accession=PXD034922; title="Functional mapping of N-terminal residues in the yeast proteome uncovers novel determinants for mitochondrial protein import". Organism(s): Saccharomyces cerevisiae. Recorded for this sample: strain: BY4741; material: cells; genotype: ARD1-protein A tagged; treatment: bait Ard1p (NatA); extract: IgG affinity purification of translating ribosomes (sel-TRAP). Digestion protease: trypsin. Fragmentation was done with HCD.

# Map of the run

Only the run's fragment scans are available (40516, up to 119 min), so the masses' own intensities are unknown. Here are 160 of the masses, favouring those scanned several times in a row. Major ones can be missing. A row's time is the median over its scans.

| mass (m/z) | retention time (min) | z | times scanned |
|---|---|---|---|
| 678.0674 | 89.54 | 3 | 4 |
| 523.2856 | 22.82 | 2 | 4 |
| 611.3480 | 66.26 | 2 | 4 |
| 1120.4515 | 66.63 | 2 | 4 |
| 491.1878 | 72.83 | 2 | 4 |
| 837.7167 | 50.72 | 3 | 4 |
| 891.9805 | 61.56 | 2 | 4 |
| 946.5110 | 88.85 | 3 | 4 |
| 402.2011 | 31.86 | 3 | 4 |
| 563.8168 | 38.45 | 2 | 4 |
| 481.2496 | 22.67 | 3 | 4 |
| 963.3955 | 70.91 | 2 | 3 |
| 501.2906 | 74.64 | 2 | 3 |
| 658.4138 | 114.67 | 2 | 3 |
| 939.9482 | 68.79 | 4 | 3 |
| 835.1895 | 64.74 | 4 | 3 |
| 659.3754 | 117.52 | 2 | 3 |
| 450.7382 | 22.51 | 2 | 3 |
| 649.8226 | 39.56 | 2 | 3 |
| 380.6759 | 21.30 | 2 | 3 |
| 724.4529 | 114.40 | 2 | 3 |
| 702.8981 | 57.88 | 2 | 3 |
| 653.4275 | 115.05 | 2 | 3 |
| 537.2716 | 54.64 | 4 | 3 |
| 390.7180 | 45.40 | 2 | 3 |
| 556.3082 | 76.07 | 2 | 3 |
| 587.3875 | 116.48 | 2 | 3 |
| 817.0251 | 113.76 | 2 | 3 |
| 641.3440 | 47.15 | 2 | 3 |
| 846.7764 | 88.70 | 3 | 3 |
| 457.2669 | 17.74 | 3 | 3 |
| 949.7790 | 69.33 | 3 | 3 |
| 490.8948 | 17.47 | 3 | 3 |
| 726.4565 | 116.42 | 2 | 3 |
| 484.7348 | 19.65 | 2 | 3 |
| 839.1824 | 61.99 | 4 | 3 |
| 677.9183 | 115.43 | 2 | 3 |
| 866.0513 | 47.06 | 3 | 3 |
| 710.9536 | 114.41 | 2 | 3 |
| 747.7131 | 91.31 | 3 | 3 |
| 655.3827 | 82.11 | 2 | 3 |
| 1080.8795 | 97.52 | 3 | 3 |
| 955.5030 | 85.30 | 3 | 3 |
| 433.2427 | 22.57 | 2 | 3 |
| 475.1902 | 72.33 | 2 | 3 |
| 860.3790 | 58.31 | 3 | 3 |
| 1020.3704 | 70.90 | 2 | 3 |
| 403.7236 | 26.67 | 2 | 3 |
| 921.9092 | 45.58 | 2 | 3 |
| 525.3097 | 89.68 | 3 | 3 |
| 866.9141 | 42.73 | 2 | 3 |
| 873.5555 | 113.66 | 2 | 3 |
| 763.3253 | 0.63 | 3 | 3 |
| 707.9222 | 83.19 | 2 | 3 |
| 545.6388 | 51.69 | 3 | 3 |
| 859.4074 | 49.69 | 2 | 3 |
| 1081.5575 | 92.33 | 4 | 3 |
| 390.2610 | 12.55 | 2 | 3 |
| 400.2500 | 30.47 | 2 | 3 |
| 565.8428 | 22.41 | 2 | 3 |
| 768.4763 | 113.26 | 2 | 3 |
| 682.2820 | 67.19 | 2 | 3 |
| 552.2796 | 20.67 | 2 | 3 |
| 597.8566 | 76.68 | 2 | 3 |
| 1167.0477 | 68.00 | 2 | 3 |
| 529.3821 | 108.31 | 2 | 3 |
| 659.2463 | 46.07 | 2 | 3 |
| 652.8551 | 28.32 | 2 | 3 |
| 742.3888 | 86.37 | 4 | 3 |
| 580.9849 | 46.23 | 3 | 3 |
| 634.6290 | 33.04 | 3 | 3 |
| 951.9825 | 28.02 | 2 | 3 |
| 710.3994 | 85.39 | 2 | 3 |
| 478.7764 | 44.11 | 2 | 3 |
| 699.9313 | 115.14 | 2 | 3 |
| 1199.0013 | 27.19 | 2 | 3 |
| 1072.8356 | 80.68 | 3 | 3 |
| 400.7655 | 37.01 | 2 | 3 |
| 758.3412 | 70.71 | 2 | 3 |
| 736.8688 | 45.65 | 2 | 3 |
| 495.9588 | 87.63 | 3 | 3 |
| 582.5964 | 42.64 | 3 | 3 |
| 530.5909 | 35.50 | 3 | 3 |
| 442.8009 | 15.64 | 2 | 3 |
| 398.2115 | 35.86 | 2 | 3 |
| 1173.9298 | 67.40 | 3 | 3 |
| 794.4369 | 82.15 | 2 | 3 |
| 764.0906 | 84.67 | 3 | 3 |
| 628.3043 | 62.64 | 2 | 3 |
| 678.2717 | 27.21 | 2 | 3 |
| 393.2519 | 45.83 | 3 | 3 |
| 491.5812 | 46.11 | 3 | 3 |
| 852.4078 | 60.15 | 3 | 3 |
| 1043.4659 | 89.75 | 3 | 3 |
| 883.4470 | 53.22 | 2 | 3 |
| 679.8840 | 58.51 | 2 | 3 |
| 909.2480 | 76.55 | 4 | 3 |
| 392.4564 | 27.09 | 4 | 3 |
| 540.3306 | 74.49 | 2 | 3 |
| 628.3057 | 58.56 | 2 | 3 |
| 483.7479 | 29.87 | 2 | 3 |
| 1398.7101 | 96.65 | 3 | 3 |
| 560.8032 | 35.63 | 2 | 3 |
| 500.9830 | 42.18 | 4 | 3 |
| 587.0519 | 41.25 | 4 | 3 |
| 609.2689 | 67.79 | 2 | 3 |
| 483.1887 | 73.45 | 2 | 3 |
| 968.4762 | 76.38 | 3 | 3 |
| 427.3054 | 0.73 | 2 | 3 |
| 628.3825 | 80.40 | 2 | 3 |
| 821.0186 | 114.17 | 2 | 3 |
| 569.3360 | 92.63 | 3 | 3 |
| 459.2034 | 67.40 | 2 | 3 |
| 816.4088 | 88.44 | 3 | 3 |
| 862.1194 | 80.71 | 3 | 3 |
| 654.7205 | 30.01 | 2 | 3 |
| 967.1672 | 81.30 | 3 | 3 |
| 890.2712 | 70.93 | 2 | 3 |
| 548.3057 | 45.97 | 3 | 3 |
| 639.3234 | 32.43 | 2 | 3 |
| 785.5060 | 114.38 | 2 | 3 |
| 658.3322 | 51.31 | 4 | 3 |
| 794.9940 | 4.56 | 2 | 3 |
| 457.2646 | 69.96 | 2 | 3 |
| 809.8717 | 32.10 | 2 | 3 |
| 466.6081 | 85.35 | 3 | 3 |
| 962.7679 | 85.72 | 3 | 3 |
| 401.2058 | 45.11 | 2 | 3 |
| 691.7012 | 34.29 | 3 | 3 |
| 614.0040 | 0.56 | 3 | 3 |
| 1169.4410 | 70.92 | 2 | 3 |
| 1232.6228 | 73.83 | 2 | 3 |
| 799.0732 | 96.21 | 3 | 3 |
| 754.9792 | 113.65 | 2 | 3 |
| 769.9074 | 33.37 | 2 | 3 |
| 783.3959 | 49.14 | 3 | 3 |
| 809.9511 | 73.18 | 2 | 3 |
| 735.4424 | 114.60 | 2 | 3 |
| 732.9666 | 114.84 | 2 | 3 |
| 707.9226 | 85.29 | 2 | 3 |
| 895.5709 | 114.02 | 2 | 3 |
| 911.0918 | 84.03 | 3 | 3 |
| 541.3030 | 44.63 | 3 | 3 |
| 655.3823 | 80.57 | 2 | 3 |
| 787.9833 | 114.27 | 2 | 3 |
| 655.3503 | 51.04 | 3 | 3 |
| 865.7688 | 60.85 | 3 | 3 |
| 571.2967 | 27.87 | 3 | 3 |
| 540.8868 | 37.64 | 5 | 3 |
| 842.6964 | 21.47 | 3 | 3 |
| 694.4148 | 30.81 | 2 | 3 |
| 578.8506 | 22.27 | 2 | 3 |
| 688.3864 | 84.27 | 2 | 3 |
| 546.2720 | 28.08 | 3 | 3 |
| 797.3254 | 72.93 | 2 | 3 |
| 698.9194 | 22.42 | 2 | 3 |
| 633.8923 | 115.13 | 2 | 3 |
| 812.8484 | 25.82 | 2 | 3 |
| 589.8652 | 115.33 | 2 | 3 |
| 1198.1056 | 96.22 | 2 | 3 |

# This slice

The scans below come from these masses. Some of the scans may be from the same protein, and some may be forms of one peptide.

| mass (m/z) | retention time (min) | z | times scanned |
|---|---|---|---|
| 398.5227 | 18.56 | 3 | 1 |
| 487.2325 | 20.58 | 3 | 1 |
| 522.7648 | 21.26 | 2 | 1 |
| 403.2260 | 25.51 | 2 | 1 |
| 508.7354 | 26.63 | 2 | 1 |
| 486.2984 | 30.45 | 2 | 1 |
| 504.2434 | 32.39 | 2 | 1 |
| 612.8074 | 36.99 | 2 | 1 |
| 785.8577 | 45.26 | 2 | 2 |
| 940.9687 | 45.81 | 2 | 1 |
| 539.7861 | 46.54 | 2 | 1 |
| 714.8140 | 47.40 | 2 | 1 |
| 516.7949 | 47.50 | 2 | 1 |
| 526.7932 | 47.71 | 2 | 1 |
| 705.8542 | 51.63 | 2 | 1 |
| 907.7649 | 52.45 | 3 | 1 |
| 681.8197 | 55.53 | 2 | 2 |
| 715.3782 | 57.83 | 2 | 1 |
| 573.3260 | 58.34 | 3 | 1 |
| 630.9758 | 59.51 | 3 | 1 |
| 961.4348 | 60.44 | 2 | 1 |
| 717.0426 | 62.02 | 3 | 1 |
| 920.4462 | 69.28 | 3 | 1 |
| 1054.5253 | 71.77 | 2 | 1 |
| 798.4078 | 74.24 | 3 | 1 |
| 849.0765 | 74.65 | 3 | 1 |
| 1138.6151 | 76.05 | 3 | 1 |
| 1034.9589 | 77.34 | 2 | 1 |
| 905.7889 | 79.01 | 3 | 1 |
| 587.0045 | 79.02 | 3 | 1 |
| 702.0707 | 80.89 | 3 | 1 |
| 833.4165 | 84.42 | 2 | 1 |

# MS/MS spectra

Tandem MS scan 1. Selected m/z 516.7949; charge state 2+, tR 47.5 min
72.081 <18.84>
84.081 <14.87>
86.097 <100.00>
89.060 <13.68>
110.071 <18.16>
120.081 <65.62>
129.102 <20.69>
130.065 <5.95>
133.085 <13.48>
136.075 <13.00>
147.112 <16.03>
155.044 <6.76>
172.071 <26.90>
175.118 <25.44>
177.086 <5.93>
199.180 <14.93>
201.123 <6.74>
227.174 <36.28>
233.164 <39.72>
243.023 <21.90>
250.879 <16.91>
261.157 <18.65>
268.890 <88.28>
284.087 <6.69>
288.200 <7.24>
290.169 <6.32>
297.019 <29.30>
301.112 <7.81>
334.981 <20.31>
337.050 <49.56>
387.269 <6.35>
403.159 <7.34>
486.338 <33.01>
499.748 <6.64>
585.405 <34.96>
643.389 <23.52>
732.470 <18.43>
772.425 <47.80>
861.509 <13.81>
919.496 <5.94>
Leading candidate: GNEFVVVIR
Confidence: very strong, 99%
Ion assignments: 175.118 is y1; 288.200 is y2; 387.269 is y3; 486.338 is y4; 585.405 is y5; 732.470 is y6; 861.509 is y7; 172.071 is b2; 301.112 is b3; 155.044 is b2-NH3; 284.087 is b3-NH3; 72.081 is immonium V; 86.097 is immonium L/I; 120.081 is immonium F

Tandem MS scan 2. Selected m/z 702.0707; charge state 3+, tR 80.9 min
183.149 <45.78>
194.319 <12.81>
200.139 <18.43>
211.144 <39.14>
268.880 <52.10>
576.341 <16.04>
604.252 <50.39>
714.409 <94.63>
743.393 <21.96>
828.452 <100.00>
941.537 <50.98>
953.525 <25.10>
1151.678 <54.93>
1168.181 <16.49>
Leading candidate: LTEQTGIPLPLINPSELLR
Confidence: strong, 90%
Ion assignments: 714.409 is y6; 828.452 is y7; 941.537 is y8; 1151.678 is y10; 576.341 is y10^2+; 743.393 is b7; 953.525 is b9; 183.149 is int(IP-CO); 211.144 is int(IP)

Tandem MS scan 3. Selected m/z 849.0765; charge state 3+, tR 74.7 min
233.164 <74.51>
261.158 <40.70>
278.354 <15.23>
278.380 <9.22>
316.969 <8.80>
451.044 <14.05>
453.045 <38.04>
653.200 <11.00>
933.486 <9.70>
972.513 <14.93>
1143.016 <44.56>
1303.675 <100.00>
Leading candidate: LFSEMDEDFKPSFEWQQLIR
Confidence: weak, 60%
Lower-ranked matches: other, weak, 40%
Ion assignments: 972.513 is y7; 1303.675 is y10; 1143.016 is y18^2+; 261.158 is b2; 233.164 is a2

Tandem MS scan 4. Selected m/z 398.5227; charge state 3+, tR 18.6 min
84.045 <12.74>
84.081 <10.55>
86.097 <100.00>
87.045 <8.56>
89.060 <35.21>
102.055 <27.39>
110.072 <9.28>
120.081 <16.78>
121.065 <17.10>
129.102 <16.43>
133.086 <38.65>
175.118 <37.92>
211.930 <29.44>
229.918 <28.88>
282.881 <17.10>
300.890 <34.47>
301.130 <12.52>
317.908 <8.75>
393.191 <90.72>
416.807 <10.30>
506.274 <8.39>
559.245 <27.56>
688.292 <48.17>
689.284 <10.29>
Leading candidate: DRETGEISMR
Confidence: strong, 90%
Ion assignments: 175.118 is y1; 393.191 is y3; 506.274 is y4; 559.245 is b5; 688.292 is b6; 84.045 is immonium E-H2O; 86.097 is immonium L/I; 102.055 is immonium E

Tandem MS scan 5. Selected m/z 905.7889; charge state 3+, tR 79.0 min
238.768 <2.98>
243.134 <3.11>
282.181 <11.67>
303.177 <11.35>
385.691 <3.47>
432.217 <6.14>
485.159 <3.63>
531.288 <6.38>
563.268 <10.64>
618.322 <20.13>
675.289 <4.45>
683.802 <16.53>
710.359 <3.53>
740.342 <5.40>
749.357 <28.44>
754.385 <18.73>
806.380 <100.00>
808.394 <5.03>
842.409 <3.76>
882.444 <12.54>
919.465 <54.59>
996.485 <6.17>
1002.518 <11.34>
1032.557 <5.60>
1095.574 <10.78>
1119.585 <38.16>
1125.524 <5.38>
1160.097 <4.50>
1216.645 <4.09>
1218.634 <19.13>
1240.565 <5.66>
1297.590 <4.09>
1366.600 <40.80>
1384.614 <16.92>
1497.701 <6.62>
Leading candidate: WPGATQIQNEDGSLVSLIGMSVEQR
Confidence: strong, 90%
Lower-ranked matches: PWGATQIQNEDGSLVSLIGMSVEQR, very weak, 10%
The order of two neighbouring residues is in doubt.
Ion assignments (first sequence): 303.177 is y2; 432.217 is y3; 531.288 is y4; 618.322 is y5; 749.357 is y6; 806.380 is y7; 919.465 is y8; 1032.557 is y9; 1119.585 is y10; 1218.634 is y11; 754.385 is b7; 882.444 is b8; 996.485 is b9; 1125.524 is b10; 1240.565 is b11; 1297.590 is b12; 1384.614 is b13; 1497.701 is b14; 1366.600 is b13-H2O

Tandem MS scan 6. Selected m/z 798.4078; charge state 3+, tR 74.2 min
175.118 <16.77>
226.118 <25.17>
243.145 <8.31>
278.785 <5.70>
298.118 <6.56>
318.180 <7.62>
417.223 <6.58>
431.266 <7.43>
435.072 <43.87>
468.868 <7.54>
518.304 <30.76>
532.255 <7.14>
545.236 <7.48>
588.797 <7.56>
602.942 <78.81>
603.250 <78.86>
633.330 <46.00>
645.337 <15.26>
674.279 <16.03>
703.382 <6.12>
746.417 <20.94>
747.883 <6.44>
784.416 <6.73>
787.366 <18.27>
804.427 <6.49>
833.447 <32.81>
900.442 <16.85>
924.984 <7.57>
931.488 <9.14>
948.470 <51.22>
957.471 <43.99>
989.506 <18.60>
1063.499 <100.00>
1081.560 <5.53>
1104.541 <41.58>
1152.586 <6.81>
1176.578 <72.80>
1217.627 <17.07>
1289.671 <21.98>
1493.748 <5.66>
Leading candidate: [Acetyl]-MNKEELLGFLLDDSIDSQKR
Confidence: very strong, 99%
Ion assignments: 175.118 is y1; 431.266 is y3; 518.304 is y4; 633.330 is y5; 746.417 is y6; 833.447 is y7; 417.223 is y7^2+; 948.470 is y8; 1063.499 is y9; 532.255 is y9^2+; 1176.578 is y10; 588.797 is y10^2+; 1289.671 is y11; 645.337 is y11^2+; 1493.748 is y13; 924.984 is y16^2+; 989.506 is y17^2+; 545.236 is b4; 674.279 is b5; 787.366 is b6; 900.442 is b7; 957.471 is b8; 1104.541 is b9; 1217.627 is b10; 243.145 is int(NK); 318.180 is int(LGF)

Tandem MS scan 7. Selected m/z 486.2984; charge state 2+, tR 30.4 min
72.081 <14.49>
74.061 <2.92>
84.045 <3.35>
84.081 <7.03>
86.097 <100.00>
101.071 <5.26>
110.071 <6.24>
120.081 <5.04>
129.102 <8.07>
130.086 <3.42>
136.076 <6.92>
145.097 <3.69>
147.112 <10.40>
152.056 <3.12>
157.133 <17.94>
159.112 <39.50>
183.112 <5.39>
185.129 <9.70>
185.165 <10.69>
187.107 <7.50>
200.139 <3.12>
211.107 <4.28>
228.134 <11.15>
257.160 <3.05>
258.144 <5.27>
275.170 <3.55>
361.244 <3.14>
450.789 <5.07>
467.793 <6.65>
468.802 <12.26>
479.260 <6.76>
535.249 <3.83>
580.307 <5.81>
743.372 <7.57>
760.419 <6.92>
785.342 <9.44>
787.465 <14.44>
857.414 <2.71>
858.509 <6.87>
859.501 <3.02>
Leading candidate: IAGGNVVTLK
Confidence: strong, 90%
Ion assignments: 147.112 is y1; 361.244 is y3; 787.465 is y8; 858.509 is y9; 185.129 is b2; 129.102 is y1-H2O; 130.086 is y1-NH3; 157.133 is a2; 72.081 is immonium V; 74.061 is immonium T; 84.081 is immonium K-NH3; 86.097 is immonium L/I

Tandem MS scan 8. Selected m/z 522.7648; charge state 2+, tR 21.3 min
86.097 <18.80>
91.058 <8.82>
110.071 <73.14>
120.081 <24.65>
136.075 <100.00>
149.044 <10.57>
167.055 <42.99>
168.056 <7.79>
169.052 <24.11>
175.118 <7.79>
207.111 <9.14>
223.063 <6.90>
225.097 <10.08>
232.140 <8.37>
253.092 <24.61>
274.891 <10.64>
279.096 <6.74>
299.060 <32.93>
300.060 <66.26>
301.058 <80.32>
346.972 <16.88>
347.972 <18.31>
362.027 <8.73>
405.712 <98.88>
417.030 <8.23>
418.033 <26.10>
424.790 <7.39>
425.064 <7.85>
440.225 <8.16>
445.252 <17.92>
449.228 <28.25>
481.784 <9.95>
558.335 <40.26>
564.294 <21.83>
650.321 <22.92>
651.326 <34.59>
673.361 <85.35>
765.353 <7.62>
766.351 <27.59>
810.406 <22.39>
Leading candidate: FSHDLNVGR
Confidence: very strong, 99%
Ion assignments: 175.118 is y1; 232.140 is y2; 445.252 is y4; 558.335 is y5; 673.361 is y6; 405.712 is y7^2+; 449.228 is y8^2+; 440.225 is y8-H2O^2+; 207.111 is a2; 225.097 is int(SH); 253.092 is int(HD); 86.097 is immonium L/I; 110.071 is immonium H; 120.081 is immonium F

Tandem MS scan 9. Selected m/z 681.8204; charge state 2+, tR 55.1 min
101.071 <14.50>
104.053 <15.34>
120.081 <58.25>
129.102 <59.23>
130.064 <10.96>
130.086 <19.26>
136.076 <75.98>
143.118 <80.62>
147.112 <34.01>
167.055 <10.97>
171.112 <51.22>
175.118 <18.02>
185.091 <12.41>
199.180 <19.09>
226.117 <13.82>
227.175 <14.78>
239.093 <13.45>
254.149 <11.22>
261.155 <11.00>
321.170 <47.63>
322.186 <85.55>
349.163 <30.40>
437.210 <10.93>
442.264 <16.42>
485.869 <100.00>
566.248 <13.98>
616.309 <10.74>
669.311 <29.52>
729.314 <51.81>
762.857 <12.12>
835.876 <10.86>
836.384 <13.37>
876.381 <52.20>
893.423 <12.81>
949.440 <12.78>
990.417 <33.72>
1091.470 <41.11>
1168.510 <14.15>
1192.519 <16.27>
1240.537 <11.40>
Leading candidate: GITTNFYEDFR
Confidence: very strong, 99%
Ion assignments: 175.118 is y1; 322.186 is y2; 437.210 is y3; 566.248 is y4; 729.314 is y5; 876.381 is y6; 990.417 is y7; 1091.470 is y8; 1192.519 is y9; 171.112 is b2; 254.149 is b3-H2O; 616.309 is b6-H2O; 143.118 is a2; 120.081 is immonium F; 136.076 is immonium Y

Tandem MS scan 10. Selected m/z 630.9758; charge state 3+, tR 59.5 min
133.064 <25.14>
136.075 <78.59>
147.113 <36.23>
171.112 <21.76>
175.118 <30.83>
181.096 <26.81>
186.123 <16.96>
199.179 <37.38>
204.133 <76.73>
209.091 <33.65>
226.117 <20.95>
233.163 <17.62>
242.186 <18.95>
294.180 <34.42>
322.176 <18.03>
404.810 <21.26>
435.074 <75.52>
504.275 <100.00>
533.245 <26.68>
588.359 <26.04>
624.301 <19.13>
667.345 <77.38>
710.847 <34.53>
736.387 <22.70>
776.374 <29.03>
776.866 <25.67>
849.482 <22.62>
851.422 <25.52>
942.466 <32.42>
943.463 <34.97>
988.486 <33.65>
Leading candidate: EPIMTSMLHNLTMSTGK
Confidence: strong, 90%
Ion assignments: 147.113 is y1; 204.133 is y2; 624.301 is y6; 851.422 is y8; 988.486 is y9; 710.847 is y13^2+; 776.374 is y14^2+; 186.123 is y2-H2O; 209.091 is b2-H2O; 322.176 is b3-H2O

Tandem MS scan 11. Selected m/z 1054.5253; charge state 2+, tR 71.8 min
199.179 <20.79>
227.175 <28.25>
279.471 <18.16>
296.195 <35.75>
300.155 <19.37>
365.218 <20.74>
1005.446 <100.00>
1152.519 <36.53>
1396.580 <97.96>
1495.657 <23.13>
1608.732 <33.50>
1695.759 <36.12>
Leading candidate: LISVSLVDEFPSELSDSDR
Confidence: strong, 90%
Ion assignments: 1005.446 is y9; 1152.519 is y10; 1396.580 is y12; 1495.657 is y13; 1608.732 is y14; 1695.759 is y15; 227.175 is b2; 296.195 is b3-H2O; 199.179 is a2

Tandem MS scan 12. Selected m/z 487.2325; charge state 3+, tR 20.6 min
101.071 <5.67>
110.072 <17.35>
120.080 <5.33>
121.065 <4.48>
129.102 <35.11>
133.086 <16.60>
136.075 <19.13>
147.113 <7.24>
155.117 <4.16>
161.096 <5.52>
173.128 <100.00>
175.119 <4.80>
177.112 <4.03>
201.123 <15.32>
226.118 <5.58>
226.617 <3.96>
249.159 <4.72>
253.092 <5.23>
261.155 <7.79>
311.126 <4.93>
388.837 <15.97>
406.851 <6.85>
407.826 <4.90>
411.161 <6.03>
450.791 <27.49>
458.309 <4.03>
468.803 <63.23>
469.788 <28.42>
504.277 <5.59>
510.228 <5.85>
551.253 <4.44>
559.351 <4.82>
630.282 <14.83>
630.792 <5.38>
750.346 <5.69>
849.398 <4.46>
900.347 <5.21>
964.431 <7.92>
Leading candidate: TVGTHDVMDGSVNK
Confidence: very strong, 99%
Ion assignments: 147.113 is y1; 261.155 is y2; 504.277 is y5; 750.346 is y7; 964.431 is y9; 551.253 is y10^2+; 630.282 is y12^2+; 201.123 is b2; 129.102 is y1-H2O; 173.128 is a2; 411.161 is int(GTHD); 110.072 is immonium H

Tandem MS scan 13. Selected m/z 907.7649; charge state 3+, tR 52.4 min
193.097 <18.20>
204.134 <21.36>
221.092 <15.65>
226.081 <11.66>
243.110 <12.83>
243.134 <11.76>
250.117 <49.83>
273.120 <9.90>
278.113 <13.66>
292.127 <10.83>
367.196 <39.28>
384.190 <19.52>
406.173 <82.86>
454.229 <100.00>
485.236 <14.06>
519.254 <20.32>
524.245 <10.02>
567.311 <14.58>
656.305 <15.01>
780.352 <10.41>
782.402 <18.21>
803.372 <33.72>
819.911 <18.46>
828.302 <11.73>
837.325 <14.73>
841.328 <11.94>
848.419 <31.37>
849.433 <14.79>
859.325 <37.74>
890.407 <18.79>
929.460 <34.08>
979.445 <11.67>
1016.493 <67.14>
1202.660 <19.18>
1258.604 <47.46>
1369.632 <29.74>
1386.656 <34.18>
Leading candidate: NYQLSSSAQNEIQNQSFNTISYGK
Confidence: very strong, 99%
Ion assignments: 204.134 is y2; 367.196 is y3; 454.229 is y4; 567.311 is y5; 782.402 is y7; 929.460 is y8; 1016.493 is y9; 1258.604 is y11; 1386.656 is y12; 278.113 is b2; 406.173 is b3; 519.254 is b4; 780.352 is b7; 979.445 is b9; 1369.632 is y12-NH3; 250.117 is a2; 193.097 is int(YG-CO); 221.092 is int(YG); 243.110 is int(QN); 243.134 is int(EI); 292.127 is int(YQ); 485.236 is int(QNEI)

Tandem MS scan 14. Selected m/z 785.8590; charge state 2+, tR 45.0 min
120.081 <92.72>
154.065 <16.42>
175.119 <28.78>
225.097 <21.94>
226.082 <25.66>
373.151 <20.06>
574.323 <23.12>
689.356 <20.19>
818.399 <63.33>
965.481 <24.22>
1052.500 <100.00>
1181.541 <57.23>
Leading candidate: QNFESFEDNTAIR
Confidence: very strong, 99%
Ion assignments: 175.119 is y1; 689.356 is y6; 818.399 is y7; 1052.500 is y9; 1181.541 is y10; 225.097 is b2-H2O; 226.082 is b2-NH3; 373.151 is b3-NH3; 120.081 is immonium F

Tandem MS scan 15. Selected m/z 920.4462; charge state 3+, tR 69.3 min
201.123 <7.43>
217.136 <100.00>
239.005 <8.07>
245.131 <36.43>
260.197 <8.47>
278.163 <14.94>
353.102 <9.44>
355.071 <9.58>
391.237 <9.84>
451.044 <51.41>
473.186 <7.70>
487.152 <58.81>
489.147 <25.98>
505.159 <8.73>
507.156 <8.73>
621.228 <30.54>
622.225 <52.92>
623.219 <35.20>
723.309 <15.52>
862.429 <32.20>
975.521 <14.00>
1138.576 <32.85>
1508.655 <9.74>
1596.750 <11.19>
Leading candidate: MIFTDDELAKDNDIYIDENIMIK
Confidence: strong, 90%
Ion assignments: 260.197 is y2; 391.237 is y3; 862.429 is y7; 975.521 is y8; 1138.576 is y9; 245.131 is b2; 723.309 is b6; 1508.655 is b13; 217.136 is a2; 473.186 is int(DDEL)

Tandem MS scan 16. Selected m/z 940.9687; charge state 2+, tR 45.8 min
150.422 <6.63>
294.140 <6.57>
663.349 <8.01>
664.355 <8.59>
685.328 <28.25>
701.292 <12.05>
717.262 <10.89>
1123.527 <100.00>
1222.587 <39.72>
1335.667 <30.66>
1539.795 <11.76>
Leading candidate: VNQGFLVSEQDTSTISR
Confidence: strong, 90%
Ion assignments: 664.355 is y6; 1123.527 is y10; 1222.587 is y11; 1335.667 is y12; 1539.795 is y14

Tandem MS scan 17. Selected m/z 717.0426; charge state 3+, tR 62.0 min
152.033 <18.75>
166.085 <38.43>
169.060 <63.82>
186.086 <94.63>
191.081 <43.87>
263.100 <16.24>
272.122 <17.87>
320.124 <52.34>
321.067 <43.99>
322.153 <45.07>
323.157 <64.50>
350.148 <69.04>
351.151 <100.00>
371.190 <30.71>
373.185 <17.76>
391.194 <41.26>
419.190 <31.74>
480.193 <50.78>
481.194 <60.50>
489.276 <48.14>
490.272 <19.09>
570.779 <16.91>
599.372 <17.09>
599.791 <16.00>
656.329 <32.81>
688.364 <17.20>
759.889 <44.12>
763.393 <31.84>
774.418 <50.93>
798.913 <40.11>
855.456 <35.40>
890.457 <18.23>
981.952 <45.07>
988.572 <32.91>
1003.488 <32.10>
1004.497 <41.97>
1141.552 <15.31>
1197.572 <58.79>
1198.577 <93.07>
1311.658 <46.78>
Leading candidate: FDGVVIGSN[Deamidated]GDVNFKPILEK
Confidence: moderate, 75%
Lower-ranked matches: other, very weak, 25%
Ion assignments: 599.372 is y5; 988.572 is y8; 759.889 is y14^2+; 263.100 is b2; 320.124 is b3; 419.190 is b4; 688.364 is b7; 391.194 is a4

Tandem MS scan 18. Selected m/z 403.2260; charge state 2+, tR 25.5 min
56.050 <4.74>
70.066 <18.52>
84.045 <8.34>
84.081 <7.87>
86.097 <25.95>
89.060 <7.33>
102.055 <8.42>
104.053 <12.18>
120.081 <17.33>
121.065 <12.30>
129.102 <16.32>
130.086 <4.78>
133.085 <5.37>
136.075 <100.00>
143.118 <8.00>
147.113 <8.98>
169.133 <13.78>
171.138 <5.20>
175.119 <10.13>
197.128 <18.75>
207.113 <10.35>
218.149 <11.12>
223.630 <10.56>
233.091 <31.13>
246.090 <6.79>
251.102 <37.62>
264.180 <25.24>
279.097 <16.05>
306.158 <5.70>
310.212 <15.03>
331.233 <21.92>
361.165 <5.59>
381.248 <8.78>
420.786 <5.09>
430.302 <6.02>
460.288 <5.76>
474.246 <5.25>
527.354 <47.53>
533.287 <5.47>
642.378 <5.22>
Leading candidate: YDPVLAK
Confidence: very strong, 99%
Ion assignments: 147.113 is y1; 218.149 is y2; 331.233 is y3; 430.302 is y4; 527.354 is y5; 264.180 is y5^2+; 642.378 is y6; 279.097 is b2; 129.102 is y1-H2O; 130.086 is y1-NH3; 251.102 is a2; 169.133 is int(PV-CO); 197.128 is int(PV); 310.212 is int(PVL); 381.248 is int(PVLA); 70.066 is immonium P; 84.081 is immonium K-NH3; 86.097 is immonium L/I; 136.075 is immonium Y

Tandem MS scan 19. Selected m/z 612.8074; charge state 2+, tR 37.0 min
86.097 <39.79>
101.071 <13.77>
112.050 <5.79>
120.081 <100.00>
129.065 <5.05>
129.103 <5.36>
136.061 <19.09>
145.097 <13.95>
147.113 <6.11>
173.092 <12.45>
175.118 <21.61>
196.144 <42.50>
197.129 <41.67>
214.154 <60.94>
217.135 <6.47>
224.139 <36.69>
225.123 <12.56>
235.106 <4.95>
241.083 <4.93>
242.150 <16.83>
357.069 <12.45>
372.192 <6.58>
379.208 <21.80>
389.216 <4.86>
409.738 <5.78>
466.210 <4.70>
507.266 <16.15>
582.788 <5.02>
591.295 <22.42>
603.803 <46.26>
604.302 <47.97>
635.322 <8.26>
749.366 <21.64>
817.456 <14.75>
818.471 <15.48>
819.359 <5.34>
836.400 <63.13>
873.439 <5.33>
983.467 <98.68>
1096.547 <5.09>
Leading candidate: QLFSNQQGFR
Confidence: very strong, 99%
Ion assignments: 175.118 is y1; 379.208 is y3; 507.266 is y4; 635.322 is y5; 749.366 is y6; 836.400 is y7; 983.467 is y8; 1096.547 is y9; 242.150 is b2; 389.216 is b3; 224.139 is b2-H2O; 225.123 is b2-NH3; 372.192 is b3-NH3; 101.071 is a1; 214.154 is a2; 603.803 is prec-H2O^2+; 235.106 is int(FS); 86.097 is immonium L/I; 120.081 is immonium F; 604.302 is prec-H2O^2+ M+1

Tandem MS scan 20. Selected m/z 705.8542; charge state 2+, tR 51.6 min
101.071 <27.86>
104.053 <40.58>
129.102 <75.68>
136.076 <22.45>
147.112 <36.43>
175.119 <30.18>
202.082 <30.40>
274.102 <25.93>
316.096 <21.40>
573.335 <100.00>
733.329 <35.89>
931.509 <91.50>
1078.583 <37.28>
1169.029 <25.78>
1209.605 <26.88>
Leading candidate: NSMFGSTIPSTLR
Confidence: strong, 90%
Ion assignments: 175.119 is y1; 573.335 is y5; 1078.583 is y10; 202.082 is b2; 316.096 is b3-NH3; 104.053 is immonium M

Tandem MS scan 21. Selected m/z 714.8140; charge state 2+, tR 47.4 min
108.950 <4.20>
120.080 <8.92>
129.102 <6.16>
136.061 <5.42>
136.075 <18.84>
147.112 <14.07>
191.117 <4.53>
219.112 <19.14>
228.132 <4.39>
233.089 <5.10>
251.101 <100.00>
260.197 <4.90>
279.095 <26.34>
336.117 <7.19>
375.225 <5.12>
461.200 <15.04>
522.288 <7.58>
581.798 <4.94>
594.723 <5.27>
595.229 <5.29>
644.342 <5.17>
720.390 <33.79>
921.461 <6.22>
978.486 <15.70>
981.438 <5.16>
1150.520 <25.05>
Leading candidate: DYGDGSNPTFDIK
Confidence: strong, 90%
Ion assignments: 147.112 is y1; 260.197 is y2; 375.225 is y3; 522.288 is y4; 720.390 is y6; 921.461 is y8; 978.486 is y9; 1150.520 is y11; 279.095 is b2; 336.117 is b3; 129.102 is y1-H2O; 251.101 is a2; 461.200 is int(PTFD); 120.080 is immonium F; 136.075 is immonium Y

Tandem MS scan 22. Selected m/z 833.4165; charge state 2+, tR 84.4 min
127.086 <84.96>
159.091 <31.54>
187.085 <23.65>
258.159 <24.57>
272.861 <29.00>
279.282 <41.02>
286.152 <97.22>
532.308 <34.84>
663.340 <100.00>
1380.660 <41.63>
Leading candidate: VWNFDDLIMAINSK
Confidence: weak, 60%
Lower-ranked matches: other, weak, 40%
Ion assignments: 532.308 is y5; 663.340 is y6; 1380.660 is y12; 286.152 is b2; 258.159 is a2; 159.091 is immonium W

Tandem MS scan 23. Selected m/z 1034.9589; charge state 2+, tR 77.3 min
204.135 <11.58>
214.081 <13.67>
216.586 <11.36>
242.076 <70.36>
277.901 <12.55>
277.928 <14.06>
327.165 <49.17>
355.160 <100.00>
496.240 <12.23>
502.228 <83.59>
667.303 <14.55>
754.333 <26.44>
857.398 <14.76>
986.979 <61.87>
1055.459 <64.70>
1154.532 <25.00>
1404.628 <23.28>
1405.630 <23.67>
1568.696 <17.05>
Leading candidate: unassigned

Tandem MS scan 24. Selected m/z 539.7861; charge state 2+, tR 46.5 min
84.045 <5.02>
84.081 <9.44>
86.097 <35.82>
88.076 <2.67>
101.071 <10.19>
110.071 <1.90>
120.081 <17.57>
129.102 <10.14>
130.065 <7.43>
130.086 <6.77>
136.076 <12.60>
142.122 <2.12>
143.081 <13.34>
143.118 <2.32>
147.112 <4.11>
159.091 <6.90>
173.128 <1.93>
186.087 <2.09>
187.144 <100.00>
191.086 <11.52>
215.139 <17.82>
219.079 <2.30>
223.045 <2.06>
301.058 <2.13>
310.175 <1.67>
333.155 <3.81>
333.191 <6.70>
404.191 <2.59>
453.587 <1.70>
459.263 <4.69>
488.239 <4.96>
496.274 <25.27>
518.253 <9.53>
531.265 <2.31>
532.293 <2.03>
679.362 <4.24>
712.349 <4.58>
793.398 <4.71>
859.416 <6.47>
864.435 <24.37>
Leading candidate: TIANFAQWK
Confidence: very strong, 99%
Ion assignments: 147.112 is y1; 333.191 is y2; 679.362 is y5; 793.398 is y6; 864.435 is y7; 215.139 is b2; 129.102 is y1-H2O; 130.086 is y1-NH3; 187.144 is a2; 186.087 is int(AN); 333.155 is int(ANF); 404.191 is int(ANFA); 84.045 is immonium Q-NH3; 84.081 is immonium K-NH3; 86.097 is immonium L/I; 101.071 is immonium Q; 120.081 is immonium F; 159.091 is immonium W

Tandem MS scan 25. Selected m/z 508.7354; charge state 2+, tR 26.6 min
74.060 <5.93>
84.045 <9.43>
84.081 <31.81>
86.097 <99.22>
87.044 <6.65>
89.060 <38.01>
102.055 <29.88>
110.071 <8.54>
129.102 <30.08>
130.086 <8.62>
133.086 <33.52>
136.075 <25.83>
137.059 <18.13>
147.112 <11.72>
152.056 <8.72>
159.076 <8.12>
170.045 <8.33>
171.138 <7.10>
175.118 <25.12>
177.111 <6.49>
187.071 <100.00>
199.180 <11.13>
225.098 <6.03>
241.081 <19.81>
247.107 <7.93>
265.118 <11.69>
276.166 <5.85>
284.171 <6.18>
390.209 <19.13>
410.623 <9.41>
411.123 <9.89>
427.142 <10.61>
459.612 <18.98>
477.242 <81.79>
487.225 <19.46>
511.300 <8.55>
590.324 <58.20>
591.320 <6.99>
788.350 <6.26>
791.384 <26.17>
Leading candidate: [Gln->pyro-Glu]-QEGELSNTR
Confidence: very strong, 99%
Ion assignments: 175.118 is y1; 276.166 is y2; 390.209 is y3; 477.242 is y4; 590.324 is y5; 241.081 is b2; 427.142 is b4; 84.045 is a1; 74.060 is immonium T; 86.097 is immonium L/I; 102.055 is immonium E

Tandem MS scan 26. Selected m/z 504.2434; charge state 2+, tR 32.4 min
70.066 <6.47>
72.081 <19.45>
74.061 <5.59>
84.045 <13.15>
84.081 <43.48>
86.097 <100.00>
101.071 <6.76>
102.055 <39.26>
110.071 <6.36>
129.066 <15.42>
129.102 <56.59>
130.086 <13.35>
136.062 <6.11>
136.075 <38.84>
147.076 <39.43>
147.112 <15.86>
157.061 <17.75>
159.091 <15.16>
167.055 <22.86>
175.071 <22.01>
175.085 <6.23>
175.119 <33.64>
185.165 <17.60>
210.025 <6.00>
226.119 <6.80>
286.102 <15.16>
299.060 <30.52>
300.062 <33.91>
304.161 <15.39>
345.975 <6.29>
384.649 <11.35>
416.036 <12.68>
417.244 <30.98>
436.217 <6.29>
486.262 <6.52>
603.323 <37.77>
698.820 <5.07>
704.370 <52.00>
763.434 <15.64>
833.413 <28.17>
Leading candidate: SSETWLER
Confidence: very strong, 99%
Ion assignments: 175.119 is y1; 304.161 is y2; 417.244 is y3; 603.323 is y4; 704.370 is y5; 833.413 is y6; 175.071 is b2; 157.061 is b2-H2O; 286.102 is b3-H2O; 147.076 is a2; 74.061 is immonium T; 84.045 is immonium E-H2O; 86.097 is immonium L/I; 102.055 is immonium E; 159.091 is immonium W

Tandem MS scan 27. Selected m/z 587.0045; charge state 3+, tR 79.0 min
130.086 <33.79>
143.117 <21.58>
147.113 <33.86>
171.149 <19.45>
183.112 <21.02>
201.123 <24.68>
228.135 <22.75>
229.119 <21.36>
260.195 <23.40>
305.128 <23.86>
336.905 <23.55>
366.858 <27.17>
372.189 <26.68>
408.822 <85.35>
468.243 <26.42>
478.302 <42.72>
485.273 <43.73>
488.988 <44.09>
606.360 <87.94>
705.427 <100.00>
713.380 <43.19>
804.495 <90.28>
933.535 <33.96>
Leading candidate: IGSNLLDLEVVQFAIK
Confidence: very strong, 98%
Ion assignments: 147.113 is y1; 260.195 is y2; 478.302 is y4; 606.360 is y5; 705.427 is y6; 804.495 is y7; 933.535 is y8; 372.189 is b4; 485.273 is b5; 713.380 is b7; 130.086 is y1-NH3; 468.243 is b5-NH3; 143.117 is a2; 201.123 is int(LD-CO); 228.135 is int(NL); 229.119 is int(LD)

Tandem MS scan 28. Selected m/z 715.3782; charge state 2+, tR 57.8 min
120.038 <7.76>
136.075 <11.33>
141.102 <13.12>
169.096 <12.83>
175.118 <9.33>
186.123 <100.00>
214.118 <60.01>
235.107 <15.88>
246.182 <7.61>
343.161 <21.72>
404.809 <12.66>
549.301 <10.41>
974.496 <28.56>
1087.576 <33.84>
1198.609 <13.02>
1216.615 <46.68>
Leading candidate: NVELEELDLEVK
Confidence: strong, 90%
Ion assignments: 246.182 is y2; 974.496 is y8; 1087.576 is y9; 1216.615 is y10; 214.118 is b2; 343.161 is b3; 1198.609 is y10-H2O; 186.123 is a2

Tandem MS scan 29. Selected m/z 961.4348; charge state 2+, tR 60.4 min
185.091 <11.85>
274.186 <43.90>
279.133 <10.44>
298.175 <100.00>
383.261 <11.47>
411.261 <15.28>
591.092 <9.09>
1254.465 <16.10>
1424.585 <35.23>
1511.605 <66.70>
Leading candidate: SPLISGIDDEDFDEDVR
Confidence: strong, 90%
Ion assignments: 274.186 is y2; 1254.465 is y10; 1424.585 is y12; 1511.605 is y13; 185.091 is b2; 298.175 is b3; 411.261 is b4; 383.261 is a4

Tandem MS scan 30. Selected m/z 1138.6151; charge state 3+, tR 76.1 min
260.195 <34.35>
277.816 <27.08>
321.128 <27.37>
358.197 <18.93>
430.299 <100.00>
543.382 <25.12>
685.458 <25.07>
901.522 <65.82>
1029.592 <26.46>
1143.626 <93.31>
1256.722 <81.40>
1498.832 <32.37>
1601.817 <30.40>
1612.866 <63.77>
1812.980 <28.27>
Leading candidate: FIKEPENSTIESLISINNQLNQTDAAIGILK
Confidence: strong, 90%
Ion assignments: 260.195 is y2; 430.299 is y4; 543.382 is y5; 685.458 is y7; 901.522 is y9; 1029.592 is y10; 1143.626 is y11; 1256.722 is y12; 1498.832 is y14; 1612.866 is y15; 1812.980 is y17; 1601.817 is b14

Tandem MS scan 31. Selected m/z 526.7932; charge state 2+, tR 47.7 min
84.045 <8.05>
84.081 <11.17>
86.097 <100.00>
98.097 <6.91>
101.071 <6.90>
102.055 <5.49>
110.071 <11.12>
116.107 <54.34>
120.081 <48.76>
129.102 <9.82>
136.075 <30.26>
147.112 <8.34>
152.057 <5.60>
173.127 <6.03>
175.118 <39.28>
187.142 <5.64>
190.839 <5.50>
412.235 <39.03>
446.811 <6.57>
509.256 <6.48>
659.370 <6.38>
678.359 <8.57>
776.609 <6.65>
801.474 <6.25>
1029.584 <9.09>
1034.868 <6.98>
Leading candidate: none found

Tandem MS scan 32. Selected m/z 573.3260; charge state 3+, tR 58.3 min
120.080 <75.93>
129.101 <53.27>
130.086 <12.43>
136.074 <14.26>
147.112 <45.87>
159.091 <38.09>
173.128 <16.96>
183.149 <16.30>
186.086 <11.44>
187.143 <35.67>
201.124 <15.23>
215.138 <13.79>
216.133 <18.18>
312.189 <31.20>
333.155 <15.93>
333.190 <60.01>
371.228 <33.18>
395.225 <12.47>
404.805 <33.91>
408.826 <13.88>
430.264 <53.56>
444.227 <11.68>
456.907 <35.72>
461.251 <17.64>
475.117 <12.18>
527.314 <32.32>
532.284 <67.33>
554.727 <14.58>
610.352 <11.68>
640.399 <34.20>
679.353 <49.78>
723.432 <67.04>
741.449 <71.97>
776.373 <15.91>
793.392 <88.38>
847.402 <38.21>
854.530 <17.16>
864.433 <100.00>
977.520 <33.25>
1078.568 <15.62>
Compared with scan 24, this peptide measures about 639.40 Da heavier. Shared peaks include scan 24's y1, y2, y5, y6 and y7. Moved by the same mass: that scan's b2 to 854.530 (b8 here).
Leading candidate: SKLTPITIANFAQWK
Confidence: very strong, 99%
Ion assignments: 147.112 is y1; 333.190 is y2; 461.251 is y3; 532.284 is y4; 679.353 is y5; 793.392 is y6; 864.433 is y7; 977.520 is y8; 1078.568 is y9; 216.133 is b2; 430.264 is b4; 527.314 is b5; 640.399 is b6; 741.449 is b7; 371.228 is b7^2+; 854.530 is b8; 129.101 is y1-H2O; 130.086 is y1-NH3; 444.227 is y3-NH3; 776.373 is y6-NH3; 847.402 is y7-NH3; 312.189 is b3-NH3; 723.432 is b7-H2O; 186.086 is int(AN); 187.143 is int(LT-CO); 215.138 is int(LT); 333.155 is int(ANF); 610.352 is int(PITIAN); 120.080 is immonium F; 159.091 is immonium W

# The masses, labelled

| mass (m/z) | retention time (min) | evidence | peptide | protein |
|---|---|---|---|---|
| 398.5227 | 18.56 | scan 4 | DRETGEISMR | SSF1 (or a close relative) |
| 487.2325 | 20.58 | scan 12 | TVGTHDVMDGSVNK | HCA4 (or a close relative) |
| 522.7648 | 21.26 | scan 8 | FSHDLNVGR | TMA46 |
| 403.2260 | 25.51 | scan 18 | YDPVLAK | RPA190 |
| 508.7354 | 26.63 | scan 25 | [Gln->pyro-Glu]-QEGELSNTR | NPL3 |
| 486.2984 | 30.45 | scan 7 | IAGGNVVTLK | CBP2 |
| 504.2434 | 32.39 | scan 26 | SSETWLER | TOR1 (or a close relative) |
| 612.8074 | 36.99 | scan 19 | QLFSNQQGFR | WHI4 |
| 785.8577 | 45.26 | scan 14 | QNFESFEDNTAIR | NSE1 |
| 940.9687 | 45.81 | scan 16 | VNQGFLVSEQDTSTISR | WHI4 |
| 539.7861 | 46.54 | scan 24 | TIANFAQWK | TMA46 |
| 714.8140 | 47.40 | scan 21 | DYGDGSNPTFDIK | TMA46 |
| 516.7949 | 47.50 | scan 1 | GNEFVVVIR | PUS7 |
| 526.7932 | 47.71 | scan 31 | unassigned | - |
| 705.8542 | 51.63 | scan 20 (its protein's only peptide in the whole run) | NSMFGSTIPSTLR | CDC16 (rests on one peptide) |
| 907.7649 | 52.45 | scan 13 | NYQLSSSAQNEIQNQSFNTISYGK | WHI4 |
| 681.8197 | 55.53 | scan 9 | GITTNFYEDFR | SPB4 |
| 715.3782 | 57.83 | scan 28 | NVELEELDLEVK | SPB4 |
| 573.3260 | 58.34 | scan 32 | SKLTPITIANFAQWK | TMA46 |
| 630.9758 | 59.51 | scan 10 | EPIMTSMLHNLTMSTGK | WHI4 |
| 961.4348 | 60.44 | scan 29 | SPLISGIDDEDFDEDVR | PUS7 |
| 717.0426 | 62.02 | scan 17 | FDGVVIGSN[Deamidated]GDVNFKPILEK (uncertain) | TOR1, if the peptide is right |
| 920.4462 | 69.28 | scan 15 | MIFTDDELAKDNDIYIDENIMIK | SPB1 |
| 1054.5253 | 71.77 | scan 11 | LISVSLVDEFPSELSDSDR | SIR4 |
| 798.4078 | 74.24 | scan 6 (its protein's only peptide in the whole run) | [Acetyl]-MNKEELLGFLLDDSIDSQKR | YKL023W (rests on one peptide) |
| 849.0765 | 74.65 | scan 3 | LFSEMDEDFKPSFEWQQLIR (uncertain) | CBP2, if the peptide is right |
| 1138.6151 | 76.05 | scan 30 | FIKEPENSTIESLISINNQLNQTDAAIGILK | TOR1 |
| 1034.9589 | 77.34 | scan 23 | unassigned | - |
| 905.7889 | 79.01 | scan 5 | WPGATQIQNEDGSLVSLIGMSVEQR | RPA190 |
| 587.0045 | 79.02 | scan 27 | IGSNLLDLEVVQFAIK | SHE2 |
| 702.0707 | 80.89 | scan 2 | LTEQTGIPLPLINPSELLR | TOR1 |
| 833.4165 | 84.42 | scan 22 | VWNFDDLIMAINSK (uncertain) | CDC24, if the peptide is right |

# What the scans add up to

- Scans 1 and 29: 2 peptides of Multisubstrate pseudouridine synthase 7 (PUS7, Q08647). These scans cover residues 304-312 and 487-503 of its 676 residues.
- Scans 2, 26 and 30: 3 peptides of Serine/threonine-protein kinase TOR1 (TOR1, P35169). These scans cover residues 1353-1383, 2246-2253 and 2375-2393 of its 2470 residues. 1 of the peptides could also come from a close relative. Scan 17 may belong here too.
- Scans 5 and 18: 2 peptides of DNA-directed RNA polymerase I subunit RPA190 (RPA190, P10964). These scans cover residues 530-554 and 1120-1126 of its 1664 residues.
- Scans 8, 21, 24 and 32: 4 peptides of Translation machinery-associated protein 46 (TMA46, Q12000). These scans cover residues 109-117, 236-250 and 325-337 of its 345 residues.
- Scans 9 and 28: 2 peptides of ATP-dependent rRNA helicase SPB4 (SPB4, P25808). These scans cover residues 390-412 of its 606 residues.
- Scans 10, 13, 16 and 19: 4 peptides of Protein WHI4 (WHI4, Q07655). These scans cover residues 66-82, 209-232, 465-481 and 551-560 of its 649 residues.